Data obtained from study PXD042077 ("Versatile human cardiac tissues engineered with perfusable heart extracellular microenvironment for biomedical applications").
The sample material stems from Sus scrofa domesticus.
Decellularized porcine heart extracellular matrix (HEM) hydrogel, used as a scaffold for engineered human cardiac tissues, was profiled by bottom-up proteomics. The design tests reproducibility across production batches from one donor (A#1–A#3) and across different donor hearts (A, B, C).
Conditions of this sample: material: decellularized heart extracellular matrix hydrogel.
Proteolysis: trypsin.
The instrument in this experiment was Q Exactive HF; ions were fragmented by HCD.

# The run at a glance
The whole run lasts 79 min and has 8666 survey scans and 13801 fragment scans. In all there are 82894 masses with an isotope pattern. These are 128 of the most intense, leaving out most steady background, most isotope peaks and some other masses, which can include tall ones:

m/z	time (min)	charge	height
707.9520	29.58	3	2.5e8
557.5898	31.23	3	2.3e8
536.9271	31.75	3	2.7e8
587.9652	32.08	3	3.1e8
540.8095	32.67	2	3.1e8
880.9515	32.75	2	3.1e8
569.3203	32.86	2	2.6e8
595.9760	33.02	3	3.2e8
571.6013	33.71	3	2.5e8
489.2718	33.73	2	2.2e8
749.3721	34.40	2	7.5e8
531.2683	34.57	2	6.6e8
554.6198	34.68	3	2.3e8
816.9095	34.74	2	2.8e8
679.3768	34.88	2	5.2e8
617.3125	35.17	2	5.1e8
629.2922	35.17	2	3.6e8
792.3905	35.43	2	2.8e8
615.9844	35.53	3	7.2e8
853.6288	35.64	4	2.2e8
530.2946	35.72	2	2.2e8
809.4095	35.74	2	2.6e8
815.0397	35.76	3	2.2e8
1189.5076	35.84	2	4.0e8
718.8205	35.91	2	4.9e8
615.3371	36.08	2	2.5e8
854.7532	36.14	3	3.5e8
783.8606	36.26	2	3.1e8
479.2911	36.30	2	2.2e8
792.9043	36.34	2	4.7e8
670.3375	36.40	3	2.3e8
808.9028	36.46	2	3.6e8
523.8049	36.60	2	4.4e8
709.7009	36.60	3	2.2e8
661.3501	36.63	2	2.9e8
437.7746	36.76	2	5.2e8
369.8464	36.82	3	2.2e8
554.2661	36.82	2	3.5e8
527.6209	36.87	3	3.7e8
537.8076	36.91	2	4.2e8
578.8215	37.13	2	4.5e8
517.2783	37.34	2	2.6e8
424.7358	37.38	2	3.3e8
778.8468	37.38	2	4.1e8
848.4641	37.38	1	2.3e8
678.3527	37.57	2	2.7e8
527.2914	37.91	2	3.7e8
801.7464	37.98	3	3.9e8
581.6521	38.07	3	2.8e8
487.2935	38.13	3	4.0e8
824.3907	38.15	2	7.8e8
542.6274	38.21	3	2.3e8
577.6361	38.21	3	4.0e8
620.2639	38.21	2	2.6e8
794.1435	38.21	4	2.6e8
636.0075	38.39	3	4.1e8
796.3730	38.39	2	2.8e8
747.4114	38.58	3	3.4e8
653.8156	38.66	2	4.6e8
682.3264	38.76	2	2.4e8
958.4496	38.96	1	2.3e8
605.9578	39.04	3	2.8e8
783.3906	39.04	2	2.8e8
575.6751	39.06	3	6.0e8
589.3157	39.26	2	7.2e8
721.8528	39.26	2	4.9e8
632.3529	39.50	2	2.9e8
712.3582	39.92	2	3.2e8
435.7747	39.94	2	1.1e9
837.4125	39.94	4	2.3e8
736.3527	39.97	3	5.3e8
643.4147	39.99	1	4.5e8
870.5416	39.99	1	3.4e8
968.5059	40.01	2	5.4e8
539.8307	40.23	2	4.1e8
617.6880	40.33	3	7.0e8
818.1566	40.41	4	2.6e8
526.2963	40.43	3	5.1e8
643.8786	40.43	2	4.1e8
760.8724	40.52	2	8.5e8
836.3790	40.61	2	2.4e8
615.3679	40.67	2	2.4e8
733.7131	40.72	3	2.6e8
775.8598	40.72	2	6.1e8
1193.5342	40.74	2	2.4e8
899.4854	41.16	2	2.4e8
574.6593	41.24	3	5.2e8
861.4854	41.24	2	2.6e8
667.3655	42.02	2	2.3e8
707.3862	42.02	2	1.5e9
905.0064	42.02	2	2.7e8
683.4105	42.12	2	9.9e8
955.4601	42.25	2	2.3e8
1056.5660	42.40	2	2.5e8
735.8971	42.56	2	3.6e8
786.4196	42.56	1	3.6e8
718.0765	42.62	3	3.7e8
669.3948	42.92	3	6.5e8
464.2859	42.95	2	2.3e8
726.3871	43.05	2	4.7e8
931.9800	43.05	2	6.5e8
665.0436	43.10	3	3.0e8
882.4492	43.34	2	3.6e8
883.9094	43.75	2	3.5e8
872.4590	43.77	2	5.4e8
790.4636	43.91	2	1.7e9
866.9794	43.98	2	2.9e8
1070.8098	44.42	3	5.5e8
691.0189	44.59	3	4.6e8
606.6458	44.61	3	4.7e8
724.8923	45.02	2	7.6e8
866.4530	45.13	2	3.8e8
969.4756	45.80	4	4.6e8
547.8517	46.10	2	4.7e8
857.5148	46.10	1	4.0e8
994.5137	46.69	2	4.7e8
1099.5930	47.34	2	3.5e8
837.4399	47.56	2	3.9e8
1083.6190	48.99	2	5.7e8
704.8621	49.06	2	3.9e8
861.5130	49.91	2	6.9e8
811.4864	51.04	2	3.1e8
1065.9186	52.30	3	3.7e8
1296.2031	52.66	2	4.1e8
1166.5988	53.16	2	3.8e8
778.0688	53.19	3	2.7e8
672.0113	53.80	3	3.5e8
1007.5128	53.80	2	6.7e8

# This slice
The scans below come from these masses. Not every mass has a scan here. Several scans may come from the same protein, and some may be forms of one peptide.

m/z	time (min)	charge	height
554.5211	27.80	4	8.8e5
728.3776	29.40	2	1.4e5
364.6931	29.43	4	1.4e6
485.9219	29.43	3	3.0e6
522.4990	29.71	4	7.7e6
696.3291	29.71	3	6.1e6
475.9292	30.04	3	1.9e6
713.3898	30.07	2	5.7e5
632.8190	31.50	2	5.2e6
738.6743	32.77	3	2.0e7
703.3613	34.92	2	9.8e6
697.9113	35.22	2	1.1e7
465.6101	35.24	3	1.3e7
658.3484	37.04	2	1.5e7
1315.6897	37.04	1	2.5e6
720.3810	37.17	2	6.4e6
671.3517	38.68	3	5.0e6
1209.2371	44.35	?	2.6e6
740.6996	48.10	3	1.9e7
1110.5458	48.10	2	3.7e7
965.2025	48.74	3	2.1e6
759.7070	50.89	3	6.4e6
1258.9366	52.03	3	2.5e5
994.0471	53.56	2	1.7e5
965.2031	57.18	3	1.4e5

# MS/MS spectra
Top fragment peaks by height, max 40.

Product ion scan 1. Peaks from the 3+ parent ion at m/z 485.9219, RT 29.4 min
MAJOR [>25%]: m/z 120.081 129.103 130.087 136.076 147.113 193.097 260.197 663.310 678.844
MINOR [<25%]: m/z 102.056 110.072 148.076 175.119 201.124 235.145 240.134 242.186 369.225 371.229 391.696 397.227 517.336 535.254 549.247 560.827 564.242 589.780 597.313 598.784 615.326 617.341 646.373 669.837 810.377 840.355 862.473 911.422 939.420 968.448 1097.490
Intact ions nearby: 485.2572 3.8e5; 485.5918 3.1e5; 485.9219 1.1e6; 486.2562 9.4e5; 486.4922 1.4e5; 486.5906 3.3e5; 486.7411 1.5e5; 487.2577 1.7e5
Peptide: VYREDFEKEIK - 99%
Assignments: 102.056 imm(E), 120.081 imm(F), 129.103 y1-H2O, 130.087 y1-NH3, 136.076 imm(Y), 147.113 y1, 235.145 a2, 242.186 y2-H2O, 260.197 y2, 371.229 y3-H2O, 397.227 y6²⁺, 517.336 y4, 564.242 internal YRED, 589.780 b9-H2O²⁺, 597.313 y9²⁺, 598.784 b9²⁺, 646.373 y5, 663.310 b5, 669.837 y10-H2O²⁺, 678.844 y10²⁺, 810.377 b6, 911.422 a7, 939.420 b7

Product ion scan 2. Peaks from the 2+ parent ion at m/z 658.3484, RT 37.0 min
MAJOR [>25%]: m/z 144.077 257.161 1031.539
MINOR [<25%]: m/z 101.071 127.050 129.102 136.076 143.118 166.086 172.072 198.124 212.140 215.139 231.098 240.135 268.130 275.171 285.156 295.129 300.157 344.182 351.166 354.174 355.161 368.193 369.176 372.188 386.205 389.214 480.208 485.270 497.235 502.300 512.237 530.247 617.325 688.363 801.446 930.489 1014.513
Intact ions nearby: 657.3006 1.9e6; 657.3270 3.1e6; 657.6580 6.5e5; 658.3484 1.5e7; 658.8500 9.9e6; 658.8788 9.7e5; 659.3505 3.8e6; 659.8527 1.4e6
Peptide: (+57.02)-NITEIADLNQK - 85%
Assignments: 101.071 imm(Q), 129.102 y1-H2O, 144.077 a1, 172.072 b1, 215.139 internal IT, 231.098 internal TE, 257.161 a2, 268.130 b2-NH3, 275.171 y2, 285.156 b2, 300.157 internal IAD, 344.182 internal ITE, 368.193 b3-H2O, 369.176 b3-NH3, 372.188 y3-NH3, 386.205 b3, 389.214 y3, 485.270 y4-NH3, 497.235 b4-H2O, 502.300 y4, 617.325 y5, 688.363 y6, 801.446 y7, 930.489 y8, 1014.513 y9-NH3, 1031.539 y9

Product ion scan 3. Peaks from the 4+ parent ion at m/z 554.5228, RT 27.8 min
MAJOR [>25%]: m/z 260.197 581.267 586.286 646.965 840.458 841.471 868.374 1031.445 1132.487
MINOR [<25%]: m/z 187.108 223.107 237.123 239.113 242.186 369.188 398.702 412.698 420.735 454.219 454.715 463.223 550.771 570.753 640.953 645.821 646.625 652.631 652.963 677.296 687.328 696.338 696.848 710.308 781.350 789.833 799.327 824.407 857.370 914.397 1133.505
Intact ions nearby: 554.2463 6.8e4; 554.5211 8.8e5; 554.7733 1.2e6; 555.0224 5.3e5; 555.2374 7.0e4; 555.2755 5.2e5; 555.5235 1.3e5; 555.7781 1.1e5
Peptide: KDVQDTHTYSAEPDRPDIK - 90%
Assignments: 242.186 y2-H2O, 260.197 y2, 369.188 internal PDR, 412.698 b7²⁺, 420.735 y7²⁺, 454.219 b8-H2O²⁺, 454.715 b8-NH3²⁺, 463.223 b8²⁺, 581.267 internal PDRPD, 586.286 b5, 645.821 y11²⁺, 652.631 b17³⁺, 652.963 b17³⁺ M+1, 687.328 b6, 696.338 y12²⁺, 840.458 y7

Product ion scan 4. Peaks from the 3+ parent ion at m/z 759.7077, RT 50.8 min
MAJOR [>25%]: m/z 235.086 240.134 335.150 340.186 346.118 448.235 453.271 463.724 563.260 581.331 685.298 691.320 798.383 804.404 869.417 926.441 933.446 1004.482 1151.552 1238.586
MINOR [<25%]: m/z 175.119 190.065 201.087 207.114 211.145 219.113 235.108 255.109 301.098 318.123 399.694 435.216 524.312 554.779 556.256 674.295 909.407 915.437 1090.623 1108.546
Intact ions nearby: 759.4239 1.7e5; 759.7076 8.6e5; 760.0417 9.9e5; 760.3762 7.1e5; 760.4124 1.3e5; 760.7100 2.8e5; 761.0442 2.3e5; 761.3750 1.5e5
Peptide: (+57.02)-C(+57.02)QPLELAGLSFAELQDLC(+57.02)R - 50%
Assignments: 175.119 y1, 190.065 a1, 201.087 internal AE, 207.114 internal SF-CO, 211.145 internal PL, 219.113 internal FA, 235.108 internal SF, 318.123 a2, 335.150 y2, 340.186 internal PLE, 346.118 b2, 448.235 y3, 453.271 internal PLEL, 524.312 internal PLELA, 556.256 b4, 563.260 y4, 581.331 internal PLELAG, 674.295 y5-NH3, 685.298 b5, 691.320 y5, 798.383 b6, 804.404 y6, 869.417 b7, 909.407 b8-NH3, 915.437 y7-H2O, 926.441 b8, 933.446 y7, 1004.482 y8, 1108.546 b10-H2O, 1151.552 y9, 1238.586 y10

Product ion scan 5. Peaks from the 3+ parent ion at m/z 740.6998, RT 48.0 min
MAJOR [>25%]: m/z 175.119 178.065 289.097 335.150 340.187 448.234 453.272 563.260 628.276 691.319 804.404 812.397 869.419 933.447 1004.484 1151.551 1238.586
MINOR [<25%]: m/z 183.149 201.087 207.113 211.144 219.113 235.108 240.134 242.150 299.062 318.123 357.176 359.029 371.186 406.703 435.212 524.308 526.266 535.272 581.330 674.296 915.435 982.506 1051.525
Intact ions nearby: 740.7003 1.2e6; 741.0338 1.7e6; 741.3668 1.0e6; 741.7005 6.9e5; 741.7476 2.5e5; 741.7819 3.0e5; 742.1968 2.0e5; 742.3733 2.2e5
Peptide: C(+57.02)QPLELAGLSFAELQDLC(+57.02)R - 99%
Assignments: 175.119 y1, 183.149 internal PL-CO, 201.087 internal AE, 207.113 internal SF-CO, 211.144 internal PL, 219.113 internal FA, 235.108 internal SF, 242.150 internal LQ, 289.097 b2, 318.123 y2-NH3, 335.150 y2, 340.187 internal PLE, 357.176 internal LQD, 448.234 y3, 453.272 internal PLEL, 524.308 internal PLELA, 563.260 y4, 581.330 internal PLELAG, 628.276 b5, 674.296 y5-NH3, 691.319 y5, 804.404 y6, 812.397 b7, 869.419 b8, 915.435 y7-H2O, 933.447 y7, 982.506 b9, 1004.484 y8, 1051.525 b10-H2O, 1151.551 y9, 1238.586 y10

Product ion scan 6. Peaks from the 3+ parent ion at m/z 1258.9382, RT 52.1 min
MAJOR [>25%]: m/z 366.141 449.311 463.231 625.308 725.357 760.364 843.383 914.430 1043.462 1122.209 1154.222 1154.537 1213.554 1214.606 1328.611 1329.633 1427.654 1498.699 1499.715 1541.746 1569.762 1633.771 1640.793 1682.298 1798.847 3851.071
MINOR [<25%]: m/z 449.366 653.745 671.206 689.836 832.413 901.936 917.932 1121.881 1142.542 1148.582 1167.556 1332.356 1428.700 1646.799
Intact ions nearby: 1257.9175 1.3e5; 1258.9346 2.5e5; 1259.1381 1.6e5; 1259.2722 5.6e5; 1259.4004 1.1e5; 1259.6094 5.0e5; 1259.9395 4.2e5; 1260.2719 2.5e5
Peptide: LDSPPPSPITEASEAAEAAAASAAAAVDAVEAGHWGGSSR - 90%
Assignments: 463.231 y5, 843.383 y8, 914.430 y9, 1043.462 y10, 1142.542 y11, 1213.554 y12, 1328.611 y13, 1427.654 y14, 1498.699 y15, 1569.762 y16, 1640.793 y17, 1798.847 y19

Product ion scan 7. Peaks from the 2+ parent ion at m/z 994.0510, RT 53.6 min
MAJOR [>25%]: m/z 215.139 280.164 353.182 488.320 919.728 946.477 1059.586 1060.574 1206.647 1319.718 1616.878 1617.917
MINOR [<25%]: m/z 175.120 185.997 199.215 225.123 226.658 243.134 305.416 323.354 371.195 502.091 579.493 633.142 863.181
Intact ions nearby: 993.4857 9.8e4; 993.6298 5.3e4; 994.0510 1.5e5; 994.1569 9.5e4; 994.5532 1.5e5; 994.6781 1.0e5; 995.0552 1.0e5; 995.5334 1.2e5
Peptide: ELQPSIIFIDEVDSLLR - 90%
Assignments: 175.120 y1, 215.139 a2, 225.123 b2-H2O, 243.134 b2, 353.182 b3-H2O, 371.195 b3, 488.320 y4, 946.477 y8, 1059.586 y9, 1206.647 y10, 1319.718 y11, 1616.878 y14

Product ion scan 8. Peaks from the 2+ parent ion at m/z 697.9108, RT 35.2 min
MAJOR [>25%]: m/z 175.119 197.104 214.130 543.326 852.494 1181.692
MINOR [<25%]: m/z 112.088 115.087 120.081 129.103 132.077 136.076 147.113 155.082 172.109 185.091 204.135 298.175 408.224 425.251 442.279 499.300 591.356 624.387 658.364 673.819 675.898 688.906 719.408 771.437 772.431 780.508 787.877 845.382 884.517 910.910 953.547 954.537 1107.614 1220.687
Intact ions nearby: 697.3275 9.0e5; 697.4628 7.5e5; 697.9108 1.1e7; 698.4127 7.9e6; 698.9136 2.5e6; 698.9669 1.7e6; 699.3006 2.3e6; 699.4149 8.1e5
Peptide: GRPSLILDTPGLR - 99%
Assignments: 112.088 imm(R-NH3), 155.082 internal PG, 175.119 y1, 185.091 internal PS, 197.104 b2-NH3, 214.130 b2, 298.175 internal PSL, 425.251 y4-NH3, 442.279 y4, 499.300 y9²⁺, 543.326 y5, 591.356 y11²⁺, 624.387 b6, 658.364 y6, 688.906 prec-H2O²⁺, 771.437 y7, 852.494 b8, 884.517 y8, 953.547 b9, 1107.614 b11, 1181.692 y11, 1220.687 b12

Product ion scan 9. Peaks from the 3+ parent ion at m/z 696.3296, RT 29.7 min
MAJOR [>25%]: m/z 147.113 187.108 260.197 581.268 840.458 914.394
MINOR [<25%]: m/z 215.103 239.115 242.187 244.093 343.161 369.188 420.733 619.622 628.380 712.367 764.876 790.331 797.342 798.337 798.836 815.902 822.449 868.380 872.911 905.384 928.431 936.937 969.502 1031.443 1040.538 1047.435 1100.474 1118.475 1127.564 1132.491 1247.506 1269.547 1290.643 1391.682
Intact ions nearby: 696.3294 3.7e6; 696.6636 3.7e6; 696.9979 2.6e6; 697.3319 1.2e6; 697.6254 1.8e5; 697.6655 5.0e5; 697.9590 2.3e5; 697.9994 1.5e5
Against scan 3, the neutral mass is about 128.10 Da lighter. Shared peaks include that scan's y2, y7 and y7²⁺.
Peptide: DVQDTHTYSAEPDRPDIK - 99%
Assignments: 147.113 y1, 187.108 a2, 215.103 b2, 239.115 internal TH, 242.187 y2-H2O, 244.093 internal QD, 260.197 y2, 343.161 b3, 369.188 internal PDR, 420.733 y7²⁺, 581.268 internal PDRPD, 628.380 y5, 764.876 y13²⁺, 797.342 b7, 822.449 y7-H2O, 840.458 y7, 872.911 y15²⁺, 905.384 b16-H2O²⁺, 914.394 b16²⁺, 928.431 y16-NH3²⁺, 936.937 y16²⁺, 969.502 y8, 1040.538 y9, 1047.435 b9, 1100.474 b10-H2O, 1118.475 b10, 1127.564 y10, 1290.643 y11, 1391.682 y12

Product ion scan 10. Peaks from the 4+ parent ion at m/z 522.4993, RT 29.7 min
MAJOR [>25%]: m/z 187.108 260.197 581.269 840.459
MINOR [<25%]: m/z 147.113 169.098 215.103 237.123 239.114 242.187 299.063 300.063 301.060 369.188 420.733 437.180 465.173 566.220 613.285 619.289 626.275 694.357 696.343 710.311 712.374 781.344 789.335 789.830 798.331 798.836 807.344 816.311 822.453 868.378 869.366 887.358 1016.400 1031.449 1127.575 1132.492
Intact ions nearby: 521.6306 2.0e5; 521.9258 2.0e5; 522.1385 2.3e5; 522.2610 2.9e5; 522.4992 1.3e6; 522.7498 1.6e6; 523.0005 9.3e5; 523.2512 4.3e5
Same neutral mass as scan 9, at another charge and at about the same time. The peaks in common include scan 9's b2, y1, y2, y7, y7²⁺ and y10.
Peptide: DVQDTHTYSAEPDRPDIK - 90%
Assignments: 147.113 y1, 187.108 a2, 215.103 b2, 239.114 internal TH, 242.187 y2-H2O, 260.197 y2, 369.188 internal PDR, 420.733 y7²⁺, 581.269 internal PDRPD, 694.357 internal PDRPDI, 696.343 y12²⁺, 822.453 y7-H2O, 840.459 y7, 1127.575 y10

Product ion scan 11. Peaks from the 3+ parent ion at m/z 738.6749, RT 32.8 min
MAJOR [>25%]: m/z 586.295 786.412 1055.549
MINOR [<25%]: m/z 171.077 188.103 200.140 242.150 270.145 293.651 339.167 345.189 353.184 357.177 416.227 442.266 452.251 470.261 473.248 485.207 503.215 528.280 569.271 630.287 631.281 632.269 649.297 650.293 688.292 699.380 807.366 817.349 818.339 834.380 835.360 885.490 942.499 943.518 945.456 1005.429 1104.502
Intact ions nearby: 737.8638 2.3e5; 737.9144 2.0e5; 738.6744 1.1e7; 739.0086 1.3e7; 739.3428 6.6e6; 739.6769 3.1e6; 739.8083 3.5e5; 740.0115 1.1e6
Peptide: unknown

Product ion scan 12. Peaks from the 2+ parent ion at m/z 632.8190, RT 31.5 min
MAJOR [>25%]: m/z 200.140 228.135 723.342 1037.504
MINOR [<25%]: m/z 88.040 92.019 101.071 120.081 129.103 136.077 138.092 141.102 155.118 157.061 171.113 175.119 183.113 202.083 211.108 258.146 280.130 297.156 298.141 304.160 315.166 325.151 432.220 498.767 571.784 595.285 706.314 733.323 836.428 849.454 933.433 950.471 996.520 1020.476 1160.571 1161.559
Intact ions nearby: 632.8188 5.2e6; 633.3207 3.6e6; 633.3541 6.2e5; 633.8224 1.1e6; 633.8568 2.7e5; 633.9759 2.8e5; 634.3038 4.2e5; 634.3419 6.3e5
Peptide: NLSNLQYQER - 99%
Assignments: 101.071 imm(Q), 136.077 imm(Y), 175.119 y1, 200.140 a2, 202.083 internal SN, 211.108 b2-NH3, 228.135 b2, 297.156 b3-H2O, 298.141 b3-NH3, 304.160 y2, 315.166 b3, 432.220 y3, 595.285 y4, 706.314 y5-NH3, 723.342 y5, 836.428 y6, 950.471 y7, 1020.476 y8-NH3, 1037.504 y8

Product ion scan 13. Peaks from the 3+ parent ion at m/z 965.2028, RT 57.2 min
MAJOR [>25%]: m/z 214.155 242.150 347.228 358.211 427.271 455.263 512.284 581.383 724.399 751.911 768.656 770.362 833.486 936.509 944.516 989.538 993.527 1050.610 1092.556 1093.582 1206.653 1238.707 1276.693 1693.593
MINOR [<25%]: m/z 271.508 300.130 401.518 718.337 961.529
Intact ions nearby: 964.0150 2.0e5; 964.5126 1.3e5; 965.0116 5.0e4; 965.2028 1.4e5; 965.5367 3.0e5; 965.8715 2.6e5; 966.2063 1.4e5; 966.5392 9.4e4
Peptide: (+57.02)-ALGGVGPVDLLVNNAAVALMQPFLEVTK - 40%
Assignments: 214.155 a2, 242.150 b2, 300.130 internal NNA, 347.228 y3, 358.211 internal PFL, 455.263 b5, 512.284 b6, 833.486 y7, 936.509 b10, 944.516 y8-NH3, 961.529 y8, 1092.556 y9, 1093.582 y20²⁺, 1276.693 y11

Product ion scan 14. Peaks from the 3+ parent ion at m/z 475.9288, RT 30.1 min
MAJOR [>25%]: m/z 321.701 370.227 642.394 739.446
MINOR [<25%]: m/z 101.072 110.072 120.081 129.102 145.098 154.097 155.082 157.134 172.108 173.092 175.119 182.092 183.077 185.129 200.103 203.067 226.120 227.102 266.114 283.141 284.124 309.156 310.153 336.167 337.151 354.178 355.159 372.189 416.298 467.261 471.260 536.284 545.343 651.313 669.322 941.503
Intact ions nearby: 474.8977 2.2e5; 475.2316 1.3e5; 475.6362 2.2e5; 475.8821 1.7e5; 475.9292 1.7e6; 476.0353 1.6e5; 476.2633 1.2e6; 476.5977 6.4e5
Peptide: QATAISDPPELKR - 99%
Assignments: 101.072 a1, 145.098 internal AT-CO, 155.082 internal AT-H2O, 157.134 internal AI-CO, 172.108 a2, 173.092 internal AT, 175.119 y1, 182.092 b2-H2O, 183.077 b2-NH3, 185.129 internal AI, 200.103 b2, 203.067 internal SD, 227.102 internal PE, 283.141 b3-H2O, 284.124 b3-NH3, 321.701 y5²⁺, 354.178 b4-H2O, 355.159 b4-NH3, 370.227 y6²⁺, 372.189 b4, 416.298 y3, 467.261 b5-H2O, 471.260 y8²⁺, 545.343 y4, 642.394 y5, 669.322 b7-H2O, 739.446 y6, 941.503 y8

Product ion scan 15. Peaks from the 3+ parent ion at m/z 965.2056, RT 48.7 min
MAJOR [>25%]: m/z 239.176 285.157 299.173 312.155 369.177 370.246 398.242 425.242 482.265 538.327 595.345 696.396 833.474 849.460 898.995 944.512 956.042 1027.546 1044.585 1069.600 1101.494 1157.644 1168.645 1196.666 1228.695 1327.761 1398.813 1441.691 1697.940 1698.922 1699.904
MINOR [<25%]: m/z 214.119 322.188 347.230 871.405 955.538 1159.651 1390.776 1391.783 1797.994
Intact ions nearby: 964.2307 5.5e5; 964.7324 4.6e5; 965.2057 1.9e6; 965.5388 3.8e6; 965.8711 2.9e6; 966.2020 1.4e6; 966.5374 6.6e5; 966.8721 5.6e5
Peptide: none found

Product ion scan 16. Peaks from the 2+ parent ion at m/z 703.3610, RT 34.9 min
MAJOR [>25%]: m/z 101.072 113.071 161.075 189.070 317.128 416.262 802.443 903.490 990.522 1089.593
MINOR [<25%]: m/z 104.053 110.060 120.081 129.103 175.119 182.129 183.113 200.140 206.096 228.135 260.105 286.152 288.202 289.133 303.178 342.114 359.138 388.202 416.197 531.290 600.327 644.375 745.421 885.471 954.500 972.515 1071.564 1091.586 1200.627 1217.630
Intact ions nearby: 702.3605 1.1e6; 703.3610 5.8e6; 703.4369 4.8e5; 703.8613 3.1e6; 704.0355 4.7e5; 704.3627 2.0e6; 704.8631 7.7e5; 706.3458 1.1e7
Peptide: GMQVSTGTLDIQR - 99%
Assignments: 101.072 imm(Q), 104.053 imm(M), 161.075 a2, 175.119 y1, 189.070 b2, 200.140 internal QV-CO, 228.135 internal QV, 260.105 internal MQ, 286.152 y2-NH3, 289.133 a3, 303.178 y2, 317.128 b3, 388.202 a4, 416.197 b4, 416.262 y3, 531.290 y4, 600.327 y11-H2O²⁺, 644.375 y5, 745.421 y6, 802.443 y7, 903.490 y8, 972.515 y9-H2O, 990.522 y9, 1089.593 y10, 1200.627 y11-NH3

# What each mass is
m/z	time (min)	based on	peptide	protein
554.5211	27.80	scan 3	KDVQDTHTYSAEPDRPDIK	Nebulette isoform 1 (A0A480EV78)
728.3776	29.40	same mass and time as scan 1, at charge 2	VYREDFEKEIK	Nebulette isoform 1 (A0A480EV78)
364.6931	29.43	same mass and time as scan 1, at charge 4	VYREDFEKEIK	Nebulette isoform 1 (A0A480EV78)
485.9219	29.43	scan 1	VYREDFEKEIK	Nebulette isoform 1 (A0A480EV78)
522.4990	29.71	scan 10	DVQDTHTYSAEPDRPDIK	Nebulette isoform 1 (A0A480EV78)
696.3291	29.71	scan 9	DVQDTHTYSAEPDRPDIK	Nebulette isoform 1 (A0A480EV78)
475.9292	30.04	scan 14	QATAISDPPELKR	Nebulette isoform 1 (A0A480EV78)
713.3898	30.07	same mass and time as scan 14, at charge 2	QATAISDPPELKR	Nebulette isoform 1 (A0A480EV78)
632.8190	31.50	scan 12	NLSNLQYQER	Nebulette isoform 1 (A0A480EV78)
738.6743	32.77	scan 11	not assigned	-
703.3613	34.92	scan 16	GMQVSTGTLDIQR	Nebulette isoform 1 (A0A480EV78)
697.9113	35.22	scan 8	GRPSLILDTPGLR	Nebulette isoform 1 (A0A480EV78)
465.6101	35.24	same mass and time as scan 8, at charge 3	GRPSLILDTPGLR	Nebulette isoform 1 (A0A480EV78)
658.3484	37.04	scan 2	(+57.02)-NITEIADLNQK	TNNI3
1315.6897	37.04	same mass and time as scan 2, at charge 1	(+57.02)-NITEIADLNQK	TNNI3
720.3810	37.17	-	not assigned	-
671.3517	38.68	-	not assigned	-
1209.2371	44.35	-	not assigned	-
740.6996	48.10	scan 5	C(+57.02)QPLELAGLSFAELQDLC(+57.02)R	TNNI3
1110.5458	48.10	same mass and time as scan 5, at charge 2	C(+57.02)QPLELAGLSFAELQDLC(+57.02)R	TNNI3
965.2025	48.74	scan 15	not assigned	-
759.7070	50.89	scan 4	(+57.02)-C(+57.02)QPLELAGLSFAELQDLC(+57.02)R (only a guess)	TNNI3, if the peptide is right
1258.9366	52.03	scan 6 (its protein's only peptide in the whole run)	LDSPPPSPITEASEAAEAAAASAAAAVDAVEAGHWGGSSR	Tankyrase 1-binding protein C-terminal domain-containing protein (A0A8D1FDF7) (rests on one peptide)
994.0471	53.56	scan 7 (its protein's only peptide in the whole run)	ELQPSIIFIDEVDSLLR	SPAST (rests on one peptide)
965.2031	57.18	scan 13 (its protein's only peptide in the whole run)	(+57.02)-ALGGVGPVDLLVNNAAVALMQPFLEVTK (only a guess)	L-xylulose reductase (A0A8D0T7V9), if the peptide is right (rests on one peptide)

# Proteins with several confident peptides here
- Scans 1, 3, 8, 9, 10, 12, 14 and 16: 7 peptides of Nebulette isoform 1 (A0A480EV78). These scans cover residues 165-183, 373-383, 497-509, 650-659, 693-705 and 758-770 of its 1013 residues.
- Scans 2 and 5: 2 peptides of Troponin I, cardiac muscle (TNNI3, A0A8D1N9E9). These scans cover residues 143-161 and 184-194 of its 273 residues. Scan 4 may belong here too.